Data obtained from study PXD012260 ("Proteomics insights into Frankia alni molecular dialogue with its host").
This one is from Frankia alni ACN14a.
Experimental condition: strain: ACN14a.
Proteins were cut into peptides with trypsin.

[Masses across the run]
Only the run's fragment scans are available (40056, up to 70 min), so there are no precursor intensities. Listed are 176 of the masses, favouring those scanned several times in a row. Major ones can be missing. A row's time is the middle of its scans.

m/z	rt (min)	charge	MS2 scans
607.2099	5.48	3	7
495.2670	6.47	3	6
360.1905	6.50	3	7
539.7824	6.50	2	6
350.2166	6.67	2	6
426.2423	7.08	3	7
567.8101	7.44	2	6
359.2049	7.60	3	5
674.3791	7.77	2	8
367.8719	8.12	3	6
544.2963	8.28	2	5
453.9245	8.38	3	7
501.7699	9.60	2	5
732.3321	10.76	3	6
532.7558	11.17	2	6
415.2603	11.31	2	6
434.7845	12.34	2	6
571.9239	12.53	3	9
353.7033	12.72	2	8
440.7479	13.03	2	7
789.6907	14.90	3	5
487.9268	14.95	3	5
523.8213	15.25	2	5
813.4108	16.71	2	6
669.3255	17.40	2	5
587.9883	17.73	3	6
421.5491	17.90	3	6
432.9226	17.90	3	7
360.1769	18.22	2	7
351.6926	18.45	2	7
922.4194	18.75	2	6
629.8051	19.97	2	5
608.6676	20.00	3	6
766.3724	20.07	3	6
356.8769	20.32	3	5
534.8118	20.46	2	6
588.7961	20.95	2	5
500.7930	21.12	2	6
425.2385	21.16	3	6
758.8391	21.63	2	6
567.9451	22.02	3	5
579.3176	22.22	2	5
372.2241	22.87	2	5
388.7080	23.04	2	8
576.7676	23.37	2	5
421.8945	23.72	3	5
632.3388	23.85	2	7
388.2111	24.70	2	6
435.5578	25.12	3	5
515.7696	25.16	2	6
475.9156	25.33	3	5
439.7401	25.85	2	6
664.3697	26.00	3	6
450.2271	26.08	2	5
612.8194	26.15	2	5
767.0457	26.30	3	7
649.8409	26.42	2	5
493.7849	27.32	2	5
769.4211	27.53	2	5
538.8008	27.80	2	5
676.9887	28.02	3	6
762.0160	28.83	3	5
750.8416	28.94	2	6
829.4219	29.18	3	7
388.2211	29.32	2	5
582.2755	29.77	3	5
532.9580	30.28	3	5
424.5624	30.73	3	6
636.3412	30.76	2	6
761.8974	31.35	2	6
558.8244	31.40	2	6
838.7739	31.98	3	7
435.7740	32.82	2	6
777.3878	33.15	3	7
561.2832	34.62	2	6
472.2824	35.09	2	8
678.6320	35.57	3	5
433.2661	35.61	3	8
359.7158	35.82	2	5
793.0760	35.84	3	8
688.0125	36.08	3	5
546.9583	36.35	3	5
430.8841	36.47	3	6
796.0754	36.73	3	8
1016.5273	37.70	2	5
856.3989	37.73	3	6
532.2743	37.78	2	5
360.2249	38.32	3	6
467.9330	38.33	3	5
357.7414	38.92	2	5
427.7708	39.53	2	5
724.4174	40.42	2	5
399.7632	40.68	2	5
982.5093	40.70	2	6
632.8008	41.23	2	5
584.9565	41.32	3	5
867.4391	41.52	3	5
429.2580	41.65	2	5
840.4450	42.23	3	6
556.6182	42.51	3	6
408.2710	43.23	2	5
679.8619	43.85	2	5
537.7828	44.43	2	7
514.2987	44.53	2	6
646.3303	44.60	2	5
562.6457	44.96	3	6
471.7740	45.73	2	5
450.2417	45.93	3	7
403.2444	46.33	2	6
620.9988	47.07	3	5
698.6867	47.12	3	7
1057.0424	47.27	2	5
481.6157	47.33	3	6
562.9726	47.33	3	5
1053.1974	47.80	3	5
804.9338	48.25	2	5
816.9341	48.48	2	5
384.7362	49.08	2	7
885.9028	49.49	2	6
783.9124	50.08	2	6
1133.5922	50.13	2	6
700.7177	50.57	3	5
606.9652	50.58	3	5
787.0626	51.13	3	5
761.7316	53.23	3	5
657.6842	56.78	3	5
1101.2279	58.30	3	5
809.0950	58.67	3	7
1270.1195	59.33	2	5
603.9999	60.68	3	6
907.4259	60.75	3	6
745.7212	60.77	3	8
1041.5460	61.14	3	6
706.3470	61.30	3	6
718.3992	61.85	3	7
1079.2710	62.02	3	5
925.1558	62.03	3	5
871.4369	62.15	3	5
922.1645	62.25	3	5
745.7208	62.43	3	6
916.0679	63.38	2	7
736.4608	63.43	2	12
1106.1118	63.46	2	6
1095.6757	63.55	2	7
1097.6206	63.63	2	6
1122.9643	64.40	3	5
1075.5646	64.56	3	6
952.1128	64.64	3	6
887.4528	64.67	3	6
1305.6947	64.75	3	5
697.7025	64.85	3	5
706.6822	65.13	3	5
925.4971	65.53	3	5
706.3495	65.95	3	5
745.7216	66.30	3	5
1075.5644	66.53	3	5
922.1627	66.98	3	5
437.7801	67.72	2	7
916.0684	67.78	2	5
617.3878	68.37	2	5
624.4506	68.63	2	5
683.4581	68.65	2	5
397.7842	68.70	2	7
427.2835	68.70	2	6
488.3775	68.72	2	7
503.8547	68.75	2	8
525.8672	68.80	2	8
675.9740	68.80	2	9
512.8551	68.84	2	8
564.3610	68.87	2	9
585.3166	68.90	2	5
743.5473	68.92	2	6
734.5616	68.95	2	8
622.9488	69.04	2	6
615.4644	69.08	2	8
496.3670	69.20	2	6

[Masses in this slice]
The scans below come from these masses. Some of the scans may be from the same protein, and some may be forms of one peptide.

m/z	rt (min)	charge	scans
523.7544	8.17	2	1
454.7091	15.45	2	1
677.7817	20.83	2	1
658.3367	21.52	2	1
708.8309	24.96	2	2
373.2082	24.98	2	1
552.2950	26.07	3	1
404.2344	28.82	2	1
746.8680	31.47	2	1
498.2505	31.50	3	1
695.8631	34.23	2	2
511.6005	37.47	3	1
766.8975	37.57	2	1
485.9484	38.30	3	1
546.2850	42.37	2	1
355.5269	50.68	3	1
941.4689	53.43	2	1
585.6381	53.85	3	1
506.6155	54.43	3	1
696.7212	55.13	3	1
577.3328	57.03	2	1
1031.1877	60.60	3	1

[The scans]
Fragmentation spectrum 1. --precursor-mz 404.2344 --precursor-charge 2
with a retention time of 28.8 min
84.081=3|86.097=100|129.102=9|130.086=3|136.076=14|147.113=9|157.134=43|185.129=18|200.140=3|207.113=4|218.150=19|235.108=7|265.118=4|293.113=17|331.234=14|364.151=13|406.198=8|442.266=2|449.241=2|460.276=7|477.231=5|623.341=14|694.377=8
Sequences that fit: {"LAYEIAK": 0.99}
Source protein: Small ribosomal subunit protein bS6 (rpsF, Q0RAR4)
Marked peaks:
84.081=3 Imm-K-NH3|86.097=100 Imm-L/I|129.102=9 y1-H2O|130.086=3 y1-NH3|136.076=14 Imm-Y|147.113=9 y1|157.134=43 a2|185.129=18 b2|200.140=3 y2-H2O|207.113=4 internal AY-CO|218.150=19 y2|235.108=7 internal AY|265.118=4 internal YE-CO|293.113=17 internal YE|331.234=14 y3|364.151=13 internal AYE|406.198=8 internal YEI|442.266=2 y4-H2O|449.241=2 a4|460.276=7 y4|477.231=5 b4|623.341=14 y5|694.377=8 y6

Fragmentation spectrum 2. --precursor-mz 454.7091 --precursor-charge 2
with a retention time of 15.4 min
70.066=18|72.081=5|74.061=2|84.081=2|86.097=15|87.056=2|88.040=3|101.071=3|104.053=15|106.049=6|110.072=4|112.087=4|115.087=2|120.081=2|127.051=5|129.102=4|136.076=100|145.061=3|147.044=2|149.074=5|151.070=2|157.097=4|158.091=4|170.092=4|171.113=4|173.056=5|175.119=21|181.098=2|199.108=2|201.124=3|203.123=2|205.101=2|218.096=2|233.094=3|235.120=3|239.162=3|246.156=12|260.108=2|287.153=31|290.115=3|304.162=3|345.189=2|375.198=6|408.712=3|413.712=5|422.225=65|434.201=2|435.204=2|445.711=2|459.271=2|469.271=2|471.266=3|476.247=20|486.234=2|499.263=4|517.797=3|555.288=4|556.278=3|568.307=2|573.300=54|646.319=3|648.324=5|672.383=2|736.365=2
Sequences that fit: {"GDYPTAER": 0.99}
Source protein: site-specific DNA-methyltransferase (adenine-specific) (FRAAL0249, Q0RU18)
Marked peaks:
70.066=18 Imm-P|72.081=5 n/a|74.061=2 Imm-T|84.081=2 n/a|86.097=15 n/a|87.056=2 n/a|88.040=3 Imm-D|101.071=3 n/a|104.053=15 n/a|106.049=6 n/a|110.072=4 n/a|112.087=4 Imm-R-NH3|115.087=2 n/a|120.081=2 n/a|127.051=5 n/a|129.102=4 n/a|136.076=100 Imm-Y|145.061=3 a2|147.044=2 n/a|149.074=5 n/a|151.070=2 n/a|157.097=4 n/a|158.091=4 y1-NH3|170.092=4 n/a|171.113=4 internal PT-CO|173.056=5 b2|175.119=21 y1|181.098=2 internal PT-H2O|199.108=2 internal PT|201.124=3 n/a|203.123=2 n/a|205.101=2 n/a|218.096=2 n/a|233.094=3 n/a|235.120=3 n/a|239.162=3 n/a|246.156=12 n/a|260.108=2 n/a|287.153=31 y5++|290.115=3 n/a|304.162=3 y2|345.189=2 n/a|375.198=6 y3|408.712=3 n/a|413.712=5 n/a|422.225=65 n/a|434.201=2 n/a|435.204=2 n/a|445.711=2 n/a|459.271=2 n/a|469.271=2 n/a|471.266=3 n/a|476.247=20 y4|486.234=2 n/a|499.263=4 n/a|517.797=3 n/a|555.288=4 y5-H2O|556.278=3 y5-NH3|568.307=2 n/a|573.300=54 y5|646.319=3 n/a|648.324=5 n/a|672.383=2 n/a|736.365=2 y6

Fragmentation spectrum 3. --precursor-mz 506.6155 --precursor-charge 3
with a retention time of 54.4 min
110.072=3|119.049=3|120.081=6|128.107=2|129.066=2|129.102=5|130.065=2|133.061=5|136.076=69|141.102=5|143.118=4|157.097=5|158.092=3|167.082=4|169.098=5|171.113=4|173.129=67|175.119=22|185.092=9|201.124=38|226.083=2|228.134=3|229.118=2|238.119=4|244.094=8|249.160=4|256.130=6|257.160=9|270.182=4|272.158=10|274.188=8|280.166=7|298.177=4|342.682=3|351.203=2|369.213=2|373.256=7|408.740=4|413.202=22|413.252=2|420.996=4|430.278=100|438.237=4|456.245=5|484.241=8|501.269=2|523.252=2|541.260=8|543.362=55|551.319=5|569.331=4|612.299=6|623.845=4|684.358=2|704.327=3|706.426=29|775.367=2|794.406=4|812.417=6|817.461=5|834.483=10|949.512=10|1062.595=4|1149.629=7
Sequences that fit: {"TVAPSLDQYLGVVR": 0.99}
Source protein: Small ribosomal subunit protein bS6 (rpsF, Q0RAR4)
Marked peaks:
110.072=3 n/a|119.049=3 n/a|120.081=6 n/a|128.107=2 n/a|129.066=2 n/a|129.102=5 internal GV-CO|130.065=2 n/a|133.061=5 n/a|136.076=69 Imm-Y|141.102=5 internal AP-CO|143.118=4 internal VA-CO|157.097=5 internal GV|158.092=3 y1-NH3|167.082=4 internal PS-H2O|169.098=5 internal AP|171.113=4 internal VA|173.129=67 a2|175.119=22 y1|185.092=9 internal PS|201.124=38 b2|226.083=2 n/a|228.134=3 n/a|229.118=2 internal LD|238.119=4 internal APS-H2O|244.094=8 internal DQ|249.160=4 n/a|256.130=6 internal APS|257.160=9 y2-NH3|270.182=4 internal LGV|272.158=10 b3|274.188=8 y2|280.166=7 internal PSL-H2O|298.177=4 internal PSL|342.682=3 n/a|351.203=2 b4-H2O|369.213=2 b4|373.256=7 y3|408.740=4 n/a|413.202=22 internal PSLD|413.252=2 y4-NH3|420.996=4 n/a|430.278=100 y4|438.237=4 b5-H2O|456.245=5 b5|484.241=8 n/a|501.269=2 n/a|523.252=2 n/a|541.260=8 internal PSLDQ|543.362=55 y5|551.319=5 b6-H2O|569.331=4 b6|612.299=6 n/a|623.845=4 y11++|684.358=2 b7|704.327=3 internal PSLDQY|706.426=29 y6|775.367=2 n/a|794.406=4 b8-H2O|812.417=6 b8|817.461=5 y7-NH3|834.483=10 y7|949.512=10 y8|1062.595=4 y9|1149.629=7 y10

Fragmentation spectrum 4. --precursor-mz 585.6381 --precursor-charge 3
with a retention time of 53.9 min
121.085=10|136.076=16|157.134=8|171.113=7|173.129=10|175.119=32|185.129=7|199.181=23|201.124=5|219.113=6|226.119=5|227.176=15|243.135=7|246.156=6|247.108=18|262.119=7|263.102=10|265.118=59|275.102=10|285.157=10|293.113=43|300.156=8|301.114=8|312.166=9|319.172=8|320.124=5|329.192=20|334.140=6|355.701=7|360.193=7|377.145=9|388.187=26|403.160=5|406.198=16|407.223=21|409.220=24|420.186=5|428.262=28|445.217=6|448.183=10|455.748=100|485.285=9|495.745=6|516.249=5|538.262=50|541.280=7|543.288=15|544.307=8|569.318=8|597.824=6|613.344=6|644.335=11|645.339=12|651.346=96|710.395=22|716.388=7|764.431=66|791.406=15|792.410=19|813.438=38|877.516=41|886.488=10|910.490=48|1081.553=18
Sequences that fit: {"GGFDAIIGNPPFLHGSR": 0.99}
Source protein: site-specific DNA-methyltransferase (adenine-specific) (FRAAL0249, Q0RU18)
Marked peaks:
121.085=10 n/a|136.076=16 n/a|157.134=8 n/a|171.113=7 n/a|173.129=10 n/a|175.119=32 y1|185.129=7 n/a|199.181=23 n/a|201.124=5 n/a|219.113=6 n/a|226.119=5 n/a|227.176=15 n/a|243.135=7 n/a|246.156=6 n/a|247.108=18 n/a|262.119=7 b3|263.102=10 n/a|265.118=59 n/a|275.102=10 n/a|285.157=10 internal IGN|293.113=43 n/a|300.156=8 internal DAI|301.114=8 n/a|312.166=9 n/a|319.172=8 y3|320.124=5 internal GFD|329.192=20 n/a|334.140=6 internal FDA|355.701=7 n/a|360.193=7 n/a|377.145=9 b4|388.187=26 n/a|403.160=5 n/a|406.198=16 n/a|407.223=21 y7++|409.220=24 n/a|420.186=5 a5|428.262=28 n/a|445.217=6 n/a|448.183=10 b5|455.748=100 y8++|485.285=9 n/a|495.745=6 n/a|516.249=5 n/a|538.262=50 n/a|541.280=7 y10++|543.288=15 n/a|544.307=8 n/a|569.318=8 y5|597.824=6 y11++|613.344=6 n/a|644.335=11 n/a|645.339=12 n/a|651.346=96 n/a|710.395=22 n/a|716.388=7 y6|764.431=66 n/a|791.406=15 n/a|792.410=19 n/a|813.438=38 y7|877.516=41 n/a|886.488=10 n/a|910.490=48 y8|1081.553=18 y10
Likely co-fragmented peptide: TNDNVADMVFTDVPGR, 3+, precursor 584.27. Ions: y3 329.192, y4 428.262, y5 543.288, y6 644.335, y7 791.406

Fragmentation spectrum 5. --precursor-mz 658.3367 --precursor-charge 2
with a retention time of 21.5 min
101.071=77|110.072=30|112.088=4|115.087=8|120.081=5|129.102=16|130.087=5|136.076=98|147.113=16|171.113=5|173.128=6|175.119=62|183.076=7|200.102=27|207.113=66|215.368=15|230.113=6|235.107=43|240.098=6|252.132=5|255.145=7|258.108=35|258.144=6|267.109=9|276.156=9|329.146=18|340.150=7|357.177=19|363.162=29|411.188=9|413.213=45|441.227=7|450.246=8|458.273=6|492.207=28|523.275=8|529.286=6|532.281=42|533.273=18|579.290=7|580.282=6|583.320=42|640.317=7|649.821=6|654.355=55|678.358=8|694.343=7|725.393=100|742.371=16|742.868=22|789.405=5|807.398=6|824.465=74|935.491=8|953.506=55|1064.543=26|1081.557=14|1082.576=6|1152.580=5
Sequences that fit: {"YAQEVAAGLHEK": 0.99}
Source protein: site-specific DNA-methyltransferase (adenine-specific) (FRAAL0249, Q0RU18)
Marked peaks:
101.071=77 Imm-Q|110.072=30 Imm-H|112.088=4 n/a|115.087=8 n/a|120.081=5 n/a|129.102=16 y1-H2O|130.087=5 y1-NH3|136.076=98 Imm-Y|147.113=16 y1|171.113=5 internal VA|173.128=6 n/a|175.119=62 n/a|183.076=7 n/a|200.102=27 internal AQ|207.113=66 a2|215.368=15 n/a|230.113=6 internal QE-CO|235.107=43 b2|240.098=6 internal QE-H2O|252.132=5 n/a|255.145=7 n/a|258.108=35 internal QE|258.144=6 y2-H2O|267.109=9 internal HE|276.156=9 y2|329.146=18 internal AQE|340.150=7 n/a|357.177=19 internal QEV|363.162=29 b3|411.188=9 n/a|413.213=45 y3|441.227=7 n/a|450.246=8 n/a|458.273=6 n/a|492.207=28 b4|523.275=8 n/a|529.286=6 n/a|532.281=42 y10-H2O++|533.273=18 n/a|579.290=7 n/a|580.282=6 n/a|583.320=42 y5|640.317=7 n/a|649.821=6 precursor-NH3++|654.355=55 y6|678.358=8 n/a|694.343=7 n/a|725.393=100 y7|742.371=16 n/a|742.868=22 n/a|789.405=5 n/a|807.398=6 n/a|824.465=74 y8|935.491=8 y9-H2O|953.506=55 y9|1064.543=26 y10-NH3|1081.557=14 y10|1082.576=6 n/a|1152.580=5 n/a

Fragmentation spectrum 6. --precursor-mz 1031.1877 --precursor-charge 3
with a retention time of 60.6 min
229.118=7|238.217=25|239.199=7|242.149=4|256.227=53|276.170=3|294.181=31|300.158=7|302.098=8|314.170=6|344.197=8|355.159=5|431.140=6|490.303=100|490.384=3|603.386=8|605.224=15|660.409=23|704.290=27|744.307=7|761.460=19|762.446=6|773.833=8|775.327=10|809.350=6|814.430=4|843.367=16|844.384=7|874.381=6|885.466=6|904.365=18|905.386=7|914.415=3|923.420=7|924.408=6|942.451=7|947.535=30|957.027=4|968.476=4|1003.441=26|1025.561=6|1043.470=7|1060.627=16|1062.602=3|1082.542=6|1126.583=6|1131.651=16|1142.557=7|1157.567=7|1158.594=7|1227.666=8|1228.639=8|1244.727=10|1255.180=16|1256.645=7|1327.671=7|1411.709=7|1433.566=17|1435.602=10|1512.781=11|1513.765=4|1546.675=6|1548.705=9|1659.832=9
Sequences that fit: none found

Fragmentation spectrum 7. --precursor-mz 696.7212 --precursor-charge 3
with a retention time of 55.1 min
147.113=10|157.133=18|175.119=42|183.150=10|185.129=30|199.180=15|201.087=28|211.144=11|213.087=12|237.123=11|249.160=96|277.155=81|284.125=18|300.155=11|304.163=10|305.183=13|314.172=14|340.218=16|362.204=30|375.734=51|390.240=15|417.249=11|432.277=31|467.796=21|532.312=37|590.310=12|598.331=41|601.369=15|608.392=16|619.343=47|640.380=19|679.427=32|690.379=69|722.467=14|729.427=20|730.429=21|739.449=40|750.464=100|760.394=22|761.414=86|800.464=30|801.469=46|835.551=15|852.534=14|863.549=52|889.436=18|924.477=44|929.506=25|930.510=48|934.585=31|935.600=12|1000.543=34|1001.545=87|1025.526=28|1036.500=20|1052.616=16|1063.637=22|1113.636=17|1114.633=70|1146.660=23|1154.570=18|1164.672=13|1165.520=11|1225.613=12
Sequences that fit: {"GRPLLAAALAETYAASGLGSAK": 0.99}
Source protein: site-specific DNA-methyltransferase (adenine-specific) (FRAAL0249, Q0RU18)
Marked peaks:
147.113=10 y1|157.133=18 internal LA-CO|175.119=42 n/a|183.150=10 internal PL-CO|185.129=30 internal LA|199.180=15 n/a|201.087=28 internal AE|211.144=11 internal PL|213.087=12 n/a|237.123=11 n/a|249.160=96 n/a|277.155=81 n/a|284.125=18 n/a|300.155=11 n/a|304.163=10 n/a|305.183=13 y3|314.172=14 internal LAE|340.218=16 b7++|362.204=30 y4|375.734=51 b8++|390.240=15 n/a|417.249=11 n/a|432.277=31 b9++|467.796=21 b10++|532.312=37 y6|590.310=12 n/a|598.331=41 n/a|601.369=15 n/a|608.392=16 b6|619.343=47 y7|640.380=19 n/a|679.427=32 b7|690.379=69 y8|722.467=14 a8|729.427=20 n/a|730.429=21 n/a|739.449=40 n/a|750.464=100 b8|760.394=22 n/a|761.414=86 y9|800.464=30 n/a|801.469=46 n/a|835.551=15 a9|852.534=14 n/a|863.549=52 b9|889.436=18 n/a|924.477=44 y10|929.506=25 y20-NH3++|930.510=48 n/a|934.585=31 b10|935.600=12 n/a|1000.543=34 n/a|1001.545=87 n/a|1025.526=28 y11|1036.500=20 n/a|1052.616=16 n/a|1063.637=22 b11|1113.636=17 n/a|1114.633=70 n/a|1146.660=23 b12-H2O|1154.570=18 y12|1164.672=13 b12|1165.520=11 n/a|1225.613=12 y13

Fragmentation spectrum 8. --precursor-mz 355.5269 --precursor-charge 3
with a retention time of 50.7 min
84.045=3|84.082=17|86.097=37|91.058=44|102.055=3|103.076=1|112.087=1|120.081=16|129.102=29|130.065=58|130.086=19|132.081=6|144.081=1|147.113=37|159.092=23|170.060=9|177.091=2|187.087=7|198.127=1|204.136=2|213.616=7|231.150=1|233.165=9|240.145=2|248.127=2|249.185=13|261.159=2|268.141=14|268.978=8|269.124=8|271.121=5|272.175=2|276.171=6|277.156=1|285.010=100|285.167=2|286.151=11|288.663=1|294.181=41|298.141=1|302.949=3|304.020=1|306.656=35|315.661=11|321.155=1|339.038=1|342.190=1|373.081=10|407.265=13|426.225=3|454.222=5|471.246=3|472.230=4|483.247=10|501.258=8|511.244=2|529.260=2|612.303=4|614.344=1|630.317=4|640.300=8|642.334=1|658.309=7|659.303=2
Sequences that fit: {"ERWWIFK": 0.99}
Source protein: site-specific DNA-methyltransferase (adenine-specific) (FRAAL0249, Q0RU18)
Marked peaks:
84.045=3 Imm-E-H2O|84.082=17 Imm-K-NH3|86.097=37 Imm-L/I|91.058=44 n/a|102.055=3 a1|103.076=1 n/a|112.087=1 Imm-R-NH3|120.081=16 Imm-F|129.102=29 y1-H2O|130.065=58 n/a|130.086=19 y1-NH3|132.081=6 n/a|144.081=1 n/a|147.113=37 y1|159.092=23 Imm-W|170.060=9 n/a|177.091=2 n/a|187.087=7 n/a|198.127=1 n/a|204.136=2 y3++|213.616=7 n/a|231.150=1 n/a|233.165=9 n/a|240.145=2 n/a|248.127=2 n/a|249.185=13 n/a|261.159=2 n/a|268.141=14 b2-H2O|268.978=8 n/a|269.124=8 b2-NH3|271.121=5 n/a|272.175=2 n/a|276.171=6 y2-H2O|277.156=1 y2-NH3|285.010=100 n/a|285.167=2 n/a|286.151=11 b2|288.663=1 y4-NH3++|294.181=41 y2|298.141=1 n/a|302.949=3 n/a|304.020=1 n/a|306.656=35 n/a|315.661=11 n/a|321.155=1 n/a|339.038=1 n/a|342.190=1 n/a|373.081=10 n/a|407.265=13 y3|426.225=3 n/a|454.222=5 b3-H2O|471.246=3 n/a|472.230=4 b3|483.247=10 n/a|501.258=8 n/a|511.244=2 n/a|529.260=2 n/a|612.303=4 n/a|614.344=1 n/a|630.317=4 a4|640.300=8 b4-H2O|642.334=1 n/a|658.309=7 b4|659.303=2 n/a

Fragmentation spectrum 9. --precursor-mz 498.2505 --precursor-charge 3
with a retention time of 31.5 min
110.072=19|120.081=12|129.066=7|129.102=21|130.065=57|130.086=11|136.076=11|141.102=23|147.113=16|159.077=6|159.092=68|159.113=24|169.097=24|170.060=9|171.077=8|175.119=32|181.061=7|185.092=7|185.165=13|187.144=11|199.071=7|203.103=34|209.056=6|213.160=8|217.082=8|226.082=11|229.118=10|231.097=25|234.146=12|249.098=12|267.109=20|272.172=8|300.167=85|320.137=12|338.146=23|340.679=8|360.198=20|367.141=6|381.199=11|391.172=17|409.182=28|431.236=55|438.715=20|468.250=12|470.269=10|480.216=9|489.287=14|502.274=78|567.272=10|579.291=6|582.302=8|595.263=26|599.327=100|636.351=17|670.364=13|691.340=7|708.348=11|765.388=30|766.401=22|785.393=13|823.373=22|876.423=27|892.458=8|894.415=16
Sequences that fit: {"EHAAWLDAPAAGQR": 0.99}
Source protein: site-specific DNA-methyltransferase (adenine-specific) (FRAAL0249, Q0RU18)
Marked peaks:
110.072=19 Imm-H|120.081=12 n/a|129.066=7 internal AG|129.102=21 n/a|130.065=57 n/a|130.086=11 n/a|136.076=11 n/a|141.102=23 internal AP-CO|147.113=16 n/a|159.077=6 n/a|159.092=68 Imm-W|159.113=24 n/a|169.097=24 internal AP|170.060=9 n/a|171.077=8 n/a|175.119=32 y1|181.061=7 n/a|185.092=7 n/a|185.165=13 n/a|187.144=11 n/a|199.071=7 n/a|203.103=34 n/a|209.056=6 n/a|213.160=8 n/a|217.082=8 n/a|226.082=11 n/a|229.118=10 internal LD|231.097=25 n/a|234.146=12 n/a|249.098=12 b2-H2O|267.109=20 b2|272.172=8 n/a|300.167=85 y6++|320.137=12 b3-H2O|338.146=23 b3|340.679=8 n/a|360.198=20 y3|367.141=6 n/a|381.199=11 n/a|391.172=17 b4-H2O|409.182=28 b4|431.236=55 y4|438.715=20 n/a|468.250=12 n/a|470.269=10 n/a|480.216=9 n/a|489.287=14 n/a|502.274=78 y5|567.272=10 b11++|579.291=6 n/a|582.302=8 y6-NH3|595.263=26 b5|599.327=100 y6|636.351=17 n/a|670.364=13 y7|691.340=7 n/a|708.348=11 b6|765.388=30 n/a|766.401=22 n/a|785.393=13 y8|823.373=22 b7|876.423=27 n/a|892.458=8 n/a|894.415=16 b8

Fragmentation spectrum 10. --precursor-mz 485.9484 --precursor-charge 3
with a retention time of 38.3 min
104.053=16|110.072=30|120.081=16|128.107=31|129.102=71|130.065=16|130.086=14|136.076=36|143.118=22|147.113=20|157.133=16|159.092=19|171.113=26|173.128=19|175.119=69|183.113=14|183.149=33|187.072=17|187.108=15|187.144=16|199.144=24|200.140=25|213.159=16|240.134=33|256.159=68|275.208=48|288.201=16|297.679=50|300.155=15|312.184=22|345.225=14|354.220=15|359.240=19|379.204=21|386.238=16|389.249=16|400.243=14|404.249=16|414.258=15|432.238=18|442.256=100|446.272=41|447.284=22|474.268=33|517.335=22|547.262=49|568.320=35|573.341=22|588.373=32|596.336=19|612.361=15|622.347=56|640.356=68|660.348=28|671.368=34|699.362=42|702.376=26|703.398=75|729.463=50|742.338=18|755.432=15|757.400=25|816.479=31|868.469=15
Sequences that fit: {"RVWPTLDALEKK": 0.99}
Source protein: site-specific DNA-methyltransferase (adenine-specific) (FRAAL0249, Q0RU18)
Marked peaks:
104.053=16 n/a|110.072=30 n/a|120.081=16 b2-NH3++|128.107=31 n/a|129.102=71 y1-H2O|130.065=16 n/a|130.086=14 y1-NH3|136.076=36 n/a|143.118=22 n/a|147.113=20 y1|157.133=16 n/a|159.092=19 Imm-W|171.113=26 n/a|173.128=19 n/a|175.119=69 n/a|183.113=14 n/a|183.149=33 n/a|187.072=17 n/a|187.108=15 n/a|187.144=16 n/a|199.144=24 n/a|200.140=25 n/a|213.159=16 n/a|240.134=33 n/a|256.159=68 n/a|275.208=48 y2|288.201=16 n/a|297.679=50 n/a|300.155=15 internal LDA|312.184=22 n/a|345.225=14 n/a|354.220=15 n/a|359.240=19 n/a|379.204=21 n/a|386.238=16 y3-H2O|389.249=16 n/a|400.243=14 n/a|404.249=16 y3|414.258=15 a3|432.238=18 n/a|442.256=100 b3|446.272=41 n/a|447.284=22 n/a|474.268=33 n/a|517.335=22 y4|547.262=49 n/a|568.320=35 n/a|573.341=22 n/a|588.373=32 y5|596.336=19 n/a|612.361=15 a5|622.347=56 b5-H2O|640.356=68 b5|660.348=28 n/a|671.368=34 n/a|699.362=42 n/a|702.376=26 n/a|703.398=75 y6|729.463=50 n/a|742.338=18 n/a|755.432=15 n/a|757.400=25 n/a|816.479=31 y7|868.469=15 b7

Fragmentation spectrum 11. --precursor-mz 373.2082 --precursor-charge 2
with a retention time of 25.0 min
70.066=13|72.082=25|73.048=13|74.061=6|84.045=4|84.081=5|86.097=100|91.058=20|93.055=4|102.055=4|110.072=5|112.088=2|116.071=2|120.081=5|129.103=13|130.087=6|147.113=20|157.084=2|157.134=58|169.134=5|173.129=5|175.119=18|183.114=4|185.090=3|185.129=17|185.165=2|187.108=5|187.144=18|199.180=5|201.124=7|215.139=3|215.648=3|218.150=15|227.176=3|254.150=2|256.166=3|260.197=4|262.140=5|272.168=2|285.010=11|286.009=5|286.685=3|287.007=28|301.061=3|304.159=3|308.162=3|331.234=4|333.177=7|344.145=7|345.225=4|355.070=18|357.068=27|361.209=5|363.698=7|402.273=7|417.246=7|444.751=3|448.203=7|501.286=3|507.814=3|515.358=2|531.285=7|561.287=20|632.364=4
Sequences that fit: {"ALLDDAK": 0.99}
Source protein: site-specific DNA-methyltransferase (adenine-specific) (FRAAL0249, Q0RU18)
Marked peaks:
70.066=13 n/a|72.082=25 n/a|73.048=13 n/a|74.061=6 n/a|84.045=4 n/a|84.081=5 Imm-K-NH3|86.097=100 Imm-L/I|91.058=20 n/a|93.055=4 n/a|102.055=4 n/a|110.072=5 n/a|112.088=2 n/a|116.071=2 n/a|120.081=5 n/a|129.103=13 y1-H2O|130.087=6 y1-NH3|147.113=20 y1|157.084=2 n/a|157.134=58 a2|169.134=5 n/a|173.129=5 n/a|175.119=18 n/a|183.114=4 n/a|185.090=3 n/a|185.129=17 b2|185.165=2 n/a|187.108=5 n/a|187.144=18 n/a|199.180=5 internal LL-CO|201.124=7 y2-NH3|215.139=3 n/a|215.648=3 n/a|218.150=15 y2|227.176=3 internal LL|254.150=2 n/a|256.166=3 n/a|260.197=4 n/a|262.140=5 n/a|272.168=2 n/a|285.010=11 n/a|286.009=5 n/a|286.685=3 n/a|287.007=28 n/a|301.061=3 n/a|304.159=3 n/a|308.162=3 n/a|331.234=4 n/a|333.177=7 y3|344.145=7 internal LDD|345.225=4 n/a|355.070=18 n/a|357.068=27 n/a|361.209=5 n/a|363.698=7 n/a|402.273=7 n/a|417.246=7 n/a|444.751=3 n/a|448.203=7 y4|501.286=3 n/a|507.814=3 n/a|515.358=2 n/a|531.285=7 n/a|561.287=20 y5|632.364=4 n/a

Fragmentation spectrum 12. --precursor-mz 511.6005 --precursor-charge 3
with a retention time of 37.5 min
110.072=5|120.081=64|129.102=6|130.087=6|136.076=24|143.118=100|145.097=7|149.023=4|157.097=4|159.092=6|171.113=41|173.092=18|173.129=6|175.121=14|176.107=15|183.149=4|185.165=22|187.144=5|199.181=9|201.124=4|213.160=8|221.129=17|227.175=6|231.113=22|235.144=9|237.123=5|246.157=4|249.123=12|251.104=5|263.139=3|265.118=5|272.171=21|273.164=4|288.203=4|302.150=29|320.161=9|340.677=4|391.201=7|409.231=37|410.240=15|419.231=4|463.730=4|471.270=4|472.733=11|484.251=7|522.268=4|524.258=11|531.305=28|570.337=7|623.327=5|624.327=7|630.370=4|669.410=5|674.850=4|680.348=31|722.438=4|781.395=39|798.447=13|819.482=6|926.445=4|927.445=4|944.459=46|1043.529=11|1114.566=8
Sequences that fit: {"AVFTAVYTGVDHPR": 0.99}
Source protein: site-specific DNA-methyltransferase (adenine-specific) (FRAAL0249, Q0RU18)
Marked peaks:
110.072=5 Imm-H|120.081=64 Imm-F|129.102=6 internal GV-CO|130.087=6 n/a|136.076=24 Imm-Y|143.118=100 a2|145.097=7 internal TA-CO|149.023=4 n/a|157.097=4 internal GV|159.092=6 n/a|171.113=41 b2|173.092=18 internal TA|173.129=6 n/a|175.121=14 y1|176.107=15 n/a|183.149=4 n/a|185.165=22 n/a|187.144=5 n/a|199.181=9 n/a|201.124=4 n/a|213.160=8 n/a|221.129=17 internal FT-CO|227.175=6 n/a|231.113=22 internal FT-H2O|235.144=9 internal VY-CO|237.123=5 internal YT-CO|246.157=4 n/a|249.123=12 internal FT|251.104=5 n/a|263.139=3 internal VY|265.118=5 internal YT|272.171=21 y2|273.164=4 n/a|288.203=4 n/a|302.150=29 internal FTA-H2O|320.161=9 internal FTA|340.677=4 y6++|391.201=7 y7++|409.231=37 y3|410.240=15 n/a|419.231=4 b4|463.730=4 y8-H2O++|471.270=4 n/a|472.733=11 y8++|484.251=7 n/a|522.268=4 y9++|524.258=11 y4|531.305=28 n/a|570.337=7 n/a|623.327=5 y5|624.327=7 n/a|630.370=4 n/a|669.410=5 n/a|674.850=4 n/a|680.348=31 y6|722.438=4 n/a|781.395=39 y7|798.447=13 n/a|819.482=6 n/a|926.445=4 y8-H2O|927.445=4 n/a|944.459=46 y8|1043.529=11 y9|1114.566=8 y10

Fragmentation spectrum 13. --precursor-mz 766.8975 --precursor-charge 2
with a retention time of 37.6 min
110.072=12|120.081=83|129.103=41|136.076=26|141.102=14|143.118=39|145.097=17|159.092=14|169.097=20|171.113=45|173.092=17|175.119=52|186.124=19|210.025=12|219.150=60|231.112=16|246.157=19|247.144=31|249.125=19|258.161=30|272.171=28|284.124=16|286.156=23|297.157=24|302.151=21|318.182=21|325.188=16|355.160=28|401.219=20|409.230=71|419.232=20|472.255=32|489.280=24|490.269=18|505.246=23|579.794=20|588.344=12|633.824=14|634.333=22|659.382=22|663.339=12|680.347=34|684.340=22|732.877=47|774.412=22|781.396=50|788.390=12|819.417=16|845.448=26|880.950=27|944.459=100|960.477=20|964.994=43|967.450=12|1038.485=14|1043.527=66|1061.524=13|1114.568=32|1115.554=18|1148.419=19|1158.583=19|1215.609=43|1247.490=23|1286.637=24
Same neutral mass as scan 12, at another charge and at about the same time. The peaks in common include that scan's y1, y2, y3, y6, y7, y8, y9 and y10.
Sequences that fit: {"AVFTAVYTGVDHPR": 0.99}
Source protein: site-specific DNA-methyltransferase (adenine-specific) (FRAAL0249, Q0RU18)
Marked peaks:
110.072=12 Imm-H|120.081=83 Imm-F|129.103=41 n/a|136.076=26 Imm-Y|141.102=14 n/a|143.118=39 a2|145.097=17 internal TA-CO|159.092=14 n/a|169.097=20 n/a|171.113=45 b2|173.092=17 internal TA|175.119=52 y1|186.124=19 n/a|210.025=12 n/a|219.150=60 internal VF-CO|231.112=16 internal FT-H2O|246.157=19 n/a|247.144=31 internal VF|249.125=19 internal FT|258.161=30 n/a|272.171=28 y2|284.124=16 n/a|286.156=23 n/a|297.157=24 n/a|302.151=21 n/a|318.182=21 b3|325.188=16 n/a|355.160=28 n/a|401.219=20 b4-H2O|409.230=71 y3|419.232=20 b4|472.255=32 b5-H2O|489.280=24 n/a|490.269=18 b5|505.246=23 n/a|579.794=20 n/a|588.344=12 n/a|633.824=14 n/a|634.333=22 n/a|659.382=22 n/a|663.339=12 n/a|680.347=34 y6|684.340=22 n/a|732.877=47 n/a|774.412=22 n/a|781.396=50 y7|788.390=12 n/a|819.417=16 n/a|845.448=26 n/a|880.950=27 n/a|944.459=100 y8|960.477=20 n/a|964.994=43 n/a|967.450=12 n/a|1038.485=14 n/a|1043.527=66 y9|1061.524=13 n/a|1114.568=32 y10|1115.554=18 n/a|1148.419=19 n/a|1158.583=19 n/a|1215.609=43 y11|1247.490=23 n/a|1286.637=24 n/a

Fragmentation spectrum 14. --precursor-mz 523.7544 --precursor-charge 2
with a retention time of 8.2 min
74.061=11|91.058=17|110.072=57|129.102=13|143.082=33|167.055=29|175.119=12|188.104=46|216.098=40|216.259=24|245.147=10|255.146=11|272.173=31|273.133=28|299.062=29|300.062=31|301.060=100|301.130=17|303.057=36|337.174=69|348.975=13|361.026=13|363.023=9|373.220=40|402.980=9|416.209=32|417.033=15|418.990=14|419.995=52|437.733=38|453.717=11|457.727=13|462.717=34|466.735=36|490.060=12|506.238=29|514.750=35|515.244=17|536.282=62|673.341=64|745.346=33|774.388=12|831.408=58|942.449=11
Sequences that fit: {"NTGTHYTPR": 0.99}
Source protein: site-specific DNA-methyltransferase (adenine-specific) (FRAAL0249, Q0RU18)
Marked peaks:
74.061=11 Imm-T|91.058=17 n/a|110.072=57 Imm-H|129.102=13 n/a|143.082=33 n/a|167.055=29 n/a|175.119=12 y1|188.104=46 a2|216.098=40 b2|216.259=24 n/a|245.147=10 n/a|255.146=11 y2-NH3|272.173=31 y2|273.133=28 internal HY-CO|299.062=29 n/a|300.062=31 n/a|301.060=100 n/a|301.130=17 internal HY|303.057=36 n/a|337.174=69 y5++|348.975=13 n/a|361.026=13 n/a|363.023=9 n/a|373.220=40 y3|402.980=9 n/a|416.209=32 y7++|417.033=15 n/a|418.990=14 n/a|419.995=52 n/a|437.733=38 n/a|453.717=11 n/a|457.727=13 y8-H2O++|462.717=34 n/a|466.735=36 y8++|490.060=12 n/a|506.238=29 n/a|514.750=35 precursor-H2O++|515.244=17 precursor-NH3++|536.282=62 y4|673.341=64 y5|745.346=33 n/a|774.388=12 y6|831.408=58 y7|942.449=11 n/a

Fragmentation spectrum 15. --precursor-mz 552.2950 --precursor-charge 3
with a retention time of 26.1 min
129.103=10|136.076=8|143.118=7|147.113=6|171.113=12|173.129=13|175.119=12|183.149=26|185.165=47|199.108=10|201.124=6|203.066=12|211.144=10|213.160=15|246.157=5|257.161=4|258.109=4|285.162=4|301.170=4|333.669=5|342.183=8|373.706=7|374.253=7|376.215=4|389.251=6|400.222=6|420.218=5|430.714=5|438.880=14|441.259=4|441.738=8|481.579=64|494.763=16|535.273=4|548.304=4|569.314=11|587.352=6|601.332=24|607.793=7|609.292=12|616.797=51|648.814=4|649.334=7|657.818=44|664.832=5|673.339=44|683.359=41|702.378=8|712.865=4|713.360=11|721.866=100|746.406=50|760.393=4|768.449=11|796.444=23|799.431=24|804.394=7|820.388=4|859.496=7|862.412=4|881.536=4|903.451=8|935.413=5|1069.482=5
Sequences that fit: {"LVPLEDAEREEARK": 0.90}
Source protein: site-specific DNA-methyltransferase (adenine-specific) (FRAAL0249, Q0RU18)
Marked peaks:
129.103=10 y1-H2O|136.076=8 n/a|143.118=7 n/a|147.113=6 y1|171.113=12 n/a|173.129=13 n/a|175.119=12 n/a|183.149=26 n/a|185.165=47 a2|199.108=10 n/a|201.124=6 n/a|203.066=12 n/a|211.144=10 n/a|213.160=15 b2|246.157=5 n/a|257.161=4 n/a|258.109=4 n/a|285.162=4 n/a|301.170=4 n/a|333.669=5 n/a|342.183=8 n/a|373.706=7 n/a|374.253=7 y3|376.215=4 n/a|389.251=6 n/a|400.222=6 n/a|420.218=5 n/a|430.714=5 n/a|438.880=14 n/a|441.259=4 n/a|441.738=8 n/a|481.579=64 y12+++|494.763=16 y8++|535.273=4 n/a|548.304=4 n/a|569.314=11 n/a|587.352=6 n/a|601.332=24 n/a|607.793=7 y10-H2O++|609.292=12 n/a|616.797=51 y10++|648.814=4 n/a|649.334=7 n/a|657.818=44 n/a|664.832=5 y11-NH3++|673.339=44 y11++|683.359=41 n/a|702.378=8 n/a|712.865=4 y12-H2O++|713.360=11 n/a|721.866=100 y12++|746.406=50 n/a|760.393=4 n/a|768.449=11 n/a|796.444=23 n/a|799.431=24 n/a|804.394=7 n/a|820.388=4 n/a|859.496=7 n/a|862.412=4 n/a|881.536=4 n/a|903.451=8 n/a|935.413=5 n/a|1069.482=5 n/a
Likely co-fragmented peptide: SDTPTPDLTR, 2+, precursor 551.77. Ions: y1 175.119, b2 203.066, y3 389.251, y5 601.332, y6 702.378, y7 799.431

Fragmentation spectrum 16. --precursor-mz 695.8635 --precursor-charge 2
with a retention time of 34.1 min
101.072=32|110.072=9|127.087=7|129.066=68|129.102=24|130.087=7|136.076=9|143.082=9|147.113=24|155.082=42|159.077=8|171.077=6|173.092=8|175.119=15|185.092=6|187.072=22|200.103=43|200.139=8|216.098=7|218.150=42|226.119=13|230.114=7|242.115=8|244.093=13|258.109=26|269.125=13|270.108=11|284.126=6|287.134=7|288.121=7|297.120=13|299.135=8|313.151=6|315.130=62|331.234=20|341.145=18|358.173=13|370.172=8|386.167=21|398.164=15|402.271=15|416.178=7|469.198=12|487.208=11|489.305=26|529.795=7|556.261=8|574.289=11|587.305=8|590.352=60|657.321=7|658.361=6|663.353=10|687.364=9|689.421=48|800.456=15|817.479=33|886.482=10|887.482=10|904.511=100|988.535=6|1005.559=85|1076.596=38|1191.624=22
Sequences that fit: {"GAADATSQVTSAIAK": 0.99}
Source protein: Leucine-binding protein domain-containing protein (FRAAL4860, Q0RG88)
Marked peaks:
101.072=32 a2|110.072=9 n/a|127.087=7 n/a|129.066=68 b2|129.102=24 y1-H2O|130.087=7 y1-NH3|136.076=9 n/a|143.082=9 internal AA|147.113=24 y1|155.082=42 internal AT-H2O|159.077=8 internal SA|171.077=6 n/a|173.092=8 internal AT|175.119=15 n/a|185.092=6 n/a|187.072=22 internal AD|200.103=43 b3|200.139=8 y2-H2O|216.098=7 internal SQ|218.150=42 y2|226.119=13 n/a|230.114=7 n/a|242.115=8 n/a|244.093=13 n/a|258.109=26 internal AAD|269.125=13 n/a|270.108=11 internal DAT-H2O|284.126=6 n/a|287.134=7 a4|288.121=7 internal DAT|297.120=13 b4-H2O|299.135=8 n/a|313.151=6 n/a|315.130=62 b4|331.234=20 y3|341.145=18 n/a|358.173=13 a5|370.172=8 n/a|386.167=21 b5|398.164=15 n/a|402.271=15 y4|416.178=7 n/a|469.198=12 n/a|487.208=11 n/a|489.305=26 y5|529.795=7 y11-H2O++|556.261=8 n/a|574.289=11 n/a|587.305=8 y12-H2O++|590.352=60 y6|657.321=7 n/a|658.361=6 n/a|663.353=10 n/a|687.364=9 n/a|689.421=48 y7|800.456=15 y8-NH3|817.479=33 y8|886.482=10 n/a|887.482=10 y9-NH3|904.511=100 y9|988.535=6 y10-NH3|1005.559=85 y10|1076.596=38 y11|1191.624=22 y12

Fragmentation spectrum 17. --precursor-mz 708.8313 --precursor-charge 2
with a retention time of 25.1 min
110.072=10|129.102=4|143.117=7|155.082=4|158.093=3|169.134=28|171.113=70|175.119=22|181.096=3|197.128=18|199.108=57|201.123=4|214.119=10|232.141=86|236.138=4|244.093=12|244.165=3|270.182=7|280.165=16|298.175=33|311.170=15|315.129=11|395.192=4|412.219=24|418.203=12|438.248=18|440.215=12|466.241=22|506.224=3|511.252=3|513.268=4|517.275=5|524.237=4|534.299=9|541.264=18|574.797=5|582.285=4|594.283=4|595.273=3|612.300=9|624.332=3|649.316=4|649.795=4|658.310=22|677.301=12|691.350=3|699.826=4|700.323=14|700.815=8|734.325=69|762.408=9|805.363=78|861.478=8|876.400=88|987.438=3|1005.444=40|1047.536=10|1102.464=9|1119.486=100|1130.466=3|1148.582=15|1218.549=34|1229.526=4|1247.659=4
Sequences that fit: {"TPVNEAAGC[+57.0215]VADGR": 0.99}
Source protein: site-specific DNA-methyltransferase (adenine-specific) (FRAAL0249, Q0RU18)
Marked peaks:
110.072=10 n/a|129.102=4 n/a|143.117=7 n/a|155.082=4 n/a|158.093=3 y1-NH3|169.134=28 internal PV-CO|171.113=70 a2|175.119=22 y1|181.096=3 b2-H2O|197.128=18 internal PV|199.108=57 b2|201.123=4 n/a|214.119=10 internal VN|232.141=86 y2|236.138=4 n/a|244.093=12 internal NE|244.165=3 n/a|270.182=7 a3|280.165=16 b3-H2O|298.175=33 b3|311.170=15 internal PVN|315.129=11 internal NEA|395.192=4 b4-NH3|412.219=24 b4|418.203=12 y4|438.248=18 n/a|440.215=12 internal PVNE|466.241=22 n/a|506.224=3 n/a|511.252=3 internal PVNEA|513.268=4 a5|517.275=5 y5|524.237=4 b5-NH3|534.299=9 n/a|541.264=18 b5|574.797=5 n/a|582.285=4 internal PVNEAA|594.283=4 b6-H2O|595.273=3 b6-NH3|612.300=9 b6|624.332=3 n/a|649.316=4 n/a|649.795=4 y13-NH3++|658.310=22 y13++|677.301=12 y6|691.350=3 n/a|699.826=4 precursor-H2O++|700.323=14 precursor-NH3++|700.815=8 n/a|734.325=69 y7|762.408=9 n/a|805.363=78 y8|861.478=8 n/a|876.400=88 y9|987.438=3 y10-H2O|1005.444=40 y10|1047.536=10 n/a|1102.464=9 y11-NH3|1119.486=100 y11|1130.466=3 n/a|1148.582=15 n/a|1218.549=34 y12|1229.526=4 n/a|1247.659=4 n/a

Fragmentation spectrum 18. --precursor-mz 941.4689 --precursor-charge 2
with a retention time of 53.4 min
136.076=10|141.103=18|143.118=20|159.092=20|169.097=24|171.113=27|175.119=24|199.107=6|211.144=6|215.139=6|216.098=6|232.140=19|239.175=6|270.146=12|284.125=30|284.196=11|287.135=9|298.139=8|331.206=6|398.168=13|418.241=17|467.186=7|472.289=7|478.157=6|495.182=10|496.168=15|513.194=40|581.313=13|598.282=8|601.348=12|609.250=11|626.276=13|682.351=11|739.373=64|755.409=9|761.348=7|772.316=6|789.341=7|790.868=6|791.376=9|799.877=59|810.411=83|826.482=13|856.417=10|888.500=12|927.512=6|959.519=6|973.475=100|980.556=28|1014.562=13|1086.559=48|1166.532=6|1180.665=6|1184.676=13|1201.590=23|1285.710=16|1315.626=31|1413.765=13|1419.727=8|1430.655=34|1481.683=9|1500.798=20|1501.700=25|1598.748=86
Sequences that fit: {"GLLPADNDLYAGTYSVGR": 0.99}
Source protein: site-specific DNA-methyltransferase (adenine-specific) (FRAAL0249, Q0RU18)
Marked peaks:
136.076=10 Imm-Y|141.103=18 internal PA-CO|143.118=20 a2|159.092=20 n/a|169.097=24 internal PA|171.113=27 b2|175.119=24 y1|199.107=6 n/a|211.144=6 internal LP|215.139=6 n/a|216.098=6 n/a|232.140=19 y2|239.175=6 n/a|270.146=12 n/a|284.125=30 internal PAD|284.196=11 b3|287.135=9 n/a|298.139=8 n/a|331.206=6 y3|398.168=13 internal PADN|418.241=17 y4|467.186=7 n/a|472.289=7 n/a|478.157=6 n/a|495.182=10 n/a|496.168=15 n/a|513.194=40 internal PADND|581.313=13 n/a|598.282=8 n/a|601.348=12 n/a|609.250=11 n/a|626.276=13 internal PADNDL|682.351=11 y6|739.373=64 y7|755.409=9 n/a|761.348=7 n/a|772.316=6 n/a|789.341=7 n/a|790.868=6 y15-H2O++|791.376=9 y15-H2O++ iso1|799.877=59 y15++|810.411=83 y8|826.482=13 n/a|856.417=10 y16++|888.500=12 n/a|927.512=6 n/a|959.519=6 n/a|973.475=100 y9|980.556=28 n/a|1014.562=13 n/a|1086.559=48 y10|1166.532=6 n/a|1180.665=6 n/a|1184.676=13 n/a|1201.590=23 y11|1285.710=16 n/a|1315.626=31 y12|1413.765=13 n/a|1419.727=8 n/a|1430.655=34 y13|1481.683=9 n/a|1500.798=20 n/a|1501.700=25 y14|1598.748=86 y15

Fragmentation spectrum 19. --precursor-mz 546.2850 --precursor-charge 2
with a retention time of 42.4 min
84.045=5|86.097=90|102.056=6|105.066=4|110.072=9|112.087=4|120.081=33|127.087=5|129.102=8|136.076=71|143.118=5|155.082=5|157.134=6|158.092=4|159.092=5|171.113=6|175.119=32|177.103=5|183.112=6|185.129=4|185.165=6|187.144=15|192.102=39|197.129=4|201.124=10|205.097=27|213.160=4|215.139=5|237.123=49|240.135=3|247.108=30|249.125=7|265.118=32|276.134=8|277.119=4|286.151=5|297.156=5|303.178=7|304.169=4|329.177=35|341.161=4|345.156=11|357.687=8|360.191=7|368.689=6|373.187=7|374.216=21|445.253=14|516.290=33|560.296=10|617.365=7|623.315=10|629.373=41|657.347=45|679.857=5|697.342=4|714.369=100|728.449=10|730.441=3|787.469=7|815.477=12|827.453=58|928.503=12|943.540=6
Sequences that fit: {"YTIGPWAQR": 0.99}
Source protein: site-specific DNA-methyltransferase (adenine-specific) (FRAAL0249, Q0RU18)
Marked peaks:
84.045=5 Imm-Q-NH3|86.097=90 Imm-L/I|102.056=6 n/a|105.066=4 n/a|110.072=9 n/a|112.087=4 Imm-R-NH3|120.081=33 n/a|127.087=5 internal GP-CO|129.102=8 n/a|136.076=71 Imm-Y|143.118=5 internal IG-CO|155.082=5 internal GP|157.134=6 n/a|158.092=4 y1-NH3|159.092=5 Imm-W|171.113=6 internal IG|175.119=32 y1|177.103=5 n/a|183.112=6 n/a|185.129=4 n/a|185.165=6 n/a|187.144=15 internal TI-CO|192.102=39 n/a|197.129=4 internal TI-H2O|201.124=10 n/a|205.097=27 n/a|213.160=4 n/a|215.139=5 internal TI|237.123=49 a2|240.135=3 n/a|247.108=30 b2-H2O|249.125=7 n/a|265.118=32 b2|276.134=8 n/a|277.119=4 n/a|286.151=5 y2-NH3|297.156=5 n/a|303.178=7 y2|304.169=4 n/a|329.177=35 y5++|341.161=4 internal GPW|345.156=11 n/a|357.687=8 y6++|360.191=7 b3-H2O|368.689=6 n/a|373.187=7 n/a|374.216=21 y3|445.253=14 n/a|516.290=33 n/a|560.296=10 y4|617.365=7 n/a|623.315=10 n/a|629.373=41 n/a|657.347=45 y5|679.857=5 n/a|697.342=4 y6-NH3|714.369=100 y6|728.449=10 n/a|730.441=3 n/a|787.469=7 n/a|815.477=12 n/a|827.453=58 y7|928.503=12 y8|943.540=6 n/a
Likely co-fragmented peptide: FGASVLAAAAGR, 2+, precursor 545.80. Ions: b2 205.097, b3 276.134, y5 445.253, y6 516.290, y7 629.373, y9 815.477

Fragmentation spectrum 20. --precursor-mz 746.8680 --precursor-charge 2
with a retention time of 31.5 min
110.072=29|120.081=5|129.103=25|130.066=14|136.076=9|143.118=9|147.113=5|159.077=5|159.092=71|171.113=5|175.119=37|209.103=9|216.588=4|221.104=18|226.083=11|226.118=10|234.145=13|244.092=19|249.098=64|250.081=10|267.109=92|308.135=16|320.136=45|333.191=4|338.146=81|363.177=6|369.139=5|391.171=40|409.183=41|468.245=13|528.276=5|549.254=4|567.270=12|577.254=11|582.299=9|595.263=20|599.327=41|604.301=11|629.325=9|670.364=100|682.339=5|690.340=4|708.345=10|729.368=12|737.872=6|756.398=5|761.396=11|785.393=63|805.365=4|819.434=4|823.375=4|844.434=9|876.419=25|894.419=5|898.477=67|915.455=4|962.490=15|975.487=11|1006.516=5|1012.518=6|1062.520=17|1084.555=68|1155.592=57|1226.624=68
Same neutral mass as scan 9, in a different charge state and at about the same time. Recurring here: scan 9's b6, b7, b8, b11++, y1, y6, y7 and y8.
Sequences that fit: {"EHAAWLDAPAAGQR": 0.99}
Source protein: site-specific DNA-methyltransferase (adenine-specific) (FRAAL0249, Q0RU18)
Marked peaks:
110.072=29 Imm-H|120.081=5 n/a|129.103=25 n/a|130.066=14 n/a|136.076=9 n/a|143.118=9 n/a|147.113=5 n/a|159.077=5 n/a|159.092=71 Imm-W|171.113=5 n/a|175.119=37 y1|209.103=9 internal HA|216.588=4 n/a|221.104=18 n/a|226.083=11 n/a|226.118=10 n/a|234.145=13 n/a|244.092=19 n/a|249.098=64 b2-H2O|250.081=10 n/a|267.109=92 b2|308.135=16 n/a|320.136=45 b3-H2O|333.191=4 n/a|338.146=81 b3|363.177=6 n/a|369.139=5 n/a|391.171=40 b4-H2O|409.183=41 b4|468.245=13 n/a|528.276=5 n/a|549.254=4 n/a|567.270=12 b11++|577.254=11 b5-H2O|582.299=9 y6-NH3|595.263=20 b5|599.327=41 y6|604.301=11 n/a|629.325=9 n/a|670.364=100 y7|682.339=5 n/a|690.340=4 b6-H2O|708.345=10 b6|729.368=12 n/a|737.872=6 n/a|756.398=5 n/a|761.396=11 n/a|785.393=63 y8|805.365=4 b7-H2O|819.434=4 n/a|823.375=4 b7|844.434=9 n/a|876.419=25 n/a|894.419=5 b8|898.477=67 y9|915.455=4 n/a|962.490=15 n/a|975.487=11 n/a|1006.516=5 n/a|1012.518=6 n/a|1062.520=17 n/a|1084.555=68 y10|1155.592=57 y11|1226.624=68 y12

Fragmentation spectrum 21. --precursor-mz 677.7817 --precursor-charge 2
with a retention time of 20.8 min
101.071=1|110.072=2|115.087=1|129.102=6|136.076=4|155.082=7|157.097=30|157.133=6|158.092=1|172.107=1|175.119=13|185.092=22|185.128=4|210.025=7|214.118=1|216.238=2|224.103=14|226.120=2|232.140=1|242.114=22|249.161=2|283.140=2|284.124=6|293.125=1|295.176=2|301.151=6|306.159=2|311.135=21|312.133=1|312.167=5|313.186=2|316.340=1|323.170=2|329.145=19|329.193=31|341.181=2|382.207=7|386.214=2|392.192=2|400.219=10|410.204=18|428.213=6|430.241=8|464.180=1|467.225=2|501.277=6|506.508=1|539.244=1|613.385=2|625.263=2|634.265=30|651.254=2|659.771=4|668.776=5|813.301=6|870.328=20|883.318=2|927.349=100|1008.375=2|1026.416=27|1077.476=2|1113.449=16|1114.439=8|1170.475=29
Sequences that fit: unassigned

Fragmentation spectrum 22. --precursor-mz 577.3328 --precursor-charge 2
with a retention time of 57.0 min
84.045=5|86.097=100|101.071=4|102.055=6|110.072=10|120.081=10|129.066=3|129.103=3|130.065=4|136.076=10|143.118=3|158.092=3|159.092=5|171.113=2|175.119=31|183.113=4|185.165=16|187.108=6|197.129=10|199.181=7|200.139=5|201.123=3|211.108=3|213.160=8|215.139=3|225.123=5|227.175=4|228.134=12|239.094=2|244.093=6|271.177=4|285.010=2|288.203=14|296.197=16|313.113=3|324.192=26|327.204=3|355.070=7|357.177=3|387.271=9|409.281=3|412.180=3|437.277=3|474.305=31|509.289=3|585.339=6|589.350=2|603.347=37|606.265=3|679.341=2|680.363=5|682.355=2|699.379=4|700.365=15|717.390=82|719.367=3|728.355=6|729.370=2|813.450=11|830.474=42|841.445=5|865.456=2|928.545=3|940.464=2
Sequences that fit: {"[-17.0265]-QLVLNESVIR": 0.99}
Source protein: Small ribosomal subunit protein bS6 (rpsF, Q0RAR4)
Marked peaks:
84.045=5 a1|86.097=100 Imm-L/I|101.071=4 Imm-Q|102.055=6 Imm-E|110.072=10 n/a|120.081=10 n/a|129.066=3 n/a|129.103=3 n/a|130.065=4 n/a|136.076=10 n/a|143.118=3 n/a|158.092=3 y1-NH3|159.092=5 n/a|171.113=2 n/a|175.119=31 y1|183.113=4 n/a|185.165=16 internal LV-CO|187.108=6 internal SV|197.129=10 a2|199.181=7 n/a|200.139=5 internal LN-CO|201.123=3 n/a|211.108=3 n/a|213.160=8 internal LV|215.139=3 n/a|225.123=5 b2|227.175=4 n/a|228.134=12 internal LN|239.094=2 n/a|244.093=6 internal NE|271.177=4 y2-NH3|285.010=2 n/a|288.203=14 y2|296.197=16 a3|313.113=3 n/a|324.192=26 b3|327.204=3 internal VLN|355.070=7 n/a|357.177=3 internal LNE|387.271=9 y3|409.281=3 a4|412.180=3 n/a|437.277=3 b4|474.305=31 y4|509.289=3 n/a|585.339=6 y5-H2O|589.350=2 n/a|603.347=37 y5|606.265=3 n/a|679.341=2 n/a|680.363=5 b6|682.355=2 n/a|699.379=4 y6-H2O|700.365=15 y6-NH3|717.390=82 y6|719.367=3 n/a|728.355=6 n/a|729.370=2 n/a|813.450=11 y7-NH3|830.474=42 y7|841.445=5 n/a|865.456=2 n/a|928.545=3 n/a|940.464=2 n/a

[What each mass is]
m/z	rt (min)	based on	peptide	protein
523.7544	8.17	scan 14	NTGTHYTPR	site-specific DNA-methyltransferase (adenine-specific) (Q0RU18)
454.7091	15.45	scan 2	GDYPTAER	site-specific DNA-methyltransferase (adenine-specific) (Q0RU18)
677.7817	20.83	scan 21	unknown	-
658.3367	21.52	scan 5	YAQEVAAGLHEK	site-specific DNA-methyltransferase (adenine-specific) (Q0RU18)
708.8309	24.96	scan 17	TPVNEAAGC[+57.0215]VADGR	site-specific DNA-methyltransferase (adenine-specific) (Q0RU18)
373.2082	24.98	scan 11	ALLDDAK	site-specific DNA-methyltransferase (adenine-specific) (Q0RU18)
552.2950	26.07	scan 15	LVPLEDAEREEARK	site-specific DNA-methyltransferase (adenine-specific) (Q0RU18)
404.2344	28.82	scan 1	LAYEIAK	rpsF
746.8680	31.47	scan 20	EHAAWLDAPAAGQR	site-specific DNA-methyltransferase (adenine-specific) (Q0RU18)
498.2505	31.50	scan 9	EHAAWLDAPAAGQR	site-specific DNA-methyltransferase (adenine-specific) (Q0RU18)
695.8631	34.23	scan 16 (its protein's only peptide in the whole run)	GAADATSQVTSAIAK	Leucine-binding protein domain-containing protein (Q0RG88) (rests on one peptide)
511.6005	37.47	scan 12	AVFTAVYTGVDHPR	site-specific DNA-methyltransferase (adenine-specific) (Q0RU18)
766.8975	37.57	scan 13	AVFTAVYTGVDHPR	site-specific DNA-methyltransferase (adenine-specific) (Q0RU18)
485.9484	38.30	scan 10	RVWPTLDALEKK	site-specific DNA-methyltransferase (adenine-specific) (Q0RU18)
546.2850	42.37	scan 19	YTIGPWAQR	site-specific DNA-methyltransferase (adenine-specific) (Q0RU18)
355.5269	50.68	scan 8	ERWWIFK	site-specific DNA-methyltransferase (adenine-specific) (Q0RU18)
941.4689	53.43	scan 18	GLLPADNDLYAGTYSVGR	site-specific DNA-methyltransferase (adenine-specific) (Q0RU18)
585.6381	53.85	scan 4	GGFDAIIGNPPFLHGSR	site-specific DNA-methyltransferase (adenine-specific) (Q0RU18)
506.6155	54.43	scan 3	TVAPSLDQYLGVVR	rpsF
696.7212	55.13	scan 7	GRPLLAAALAETYAASGLGSAK	site-specific DNA-methyltransferase (adenine-specific) (Q0RU18)
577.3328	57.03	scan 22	[-17.0265]-QLVLNESVIR	rpsF
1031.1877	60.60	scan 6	unknown	-

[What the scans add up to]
- Scans 1, 3 and 22: 3 peptides of Small ribosomal subunit protein bS6 (rpsF, Q0RAR4). These scans cover residues 11-24, 41-47 and 71-80 of its 100 residues.
- Scans 2, 4, 5, 7, 8, 9, 10, 11, 12, 13, 14, 15, 17, 18, 19 and 20: 14 peptides of site-specific DNA-methyltransferase (adenine-specific) (FRAAL0249, Q0RU18). These scans cover residues 64-75, 83-96, 373-390, 420-433, 542-563, 569-582, 590-597, 631-639, 859-865, 952-968, 1067-1080, 1201-1207, 1382-1390 and 1404-1415 of its 1439 residues.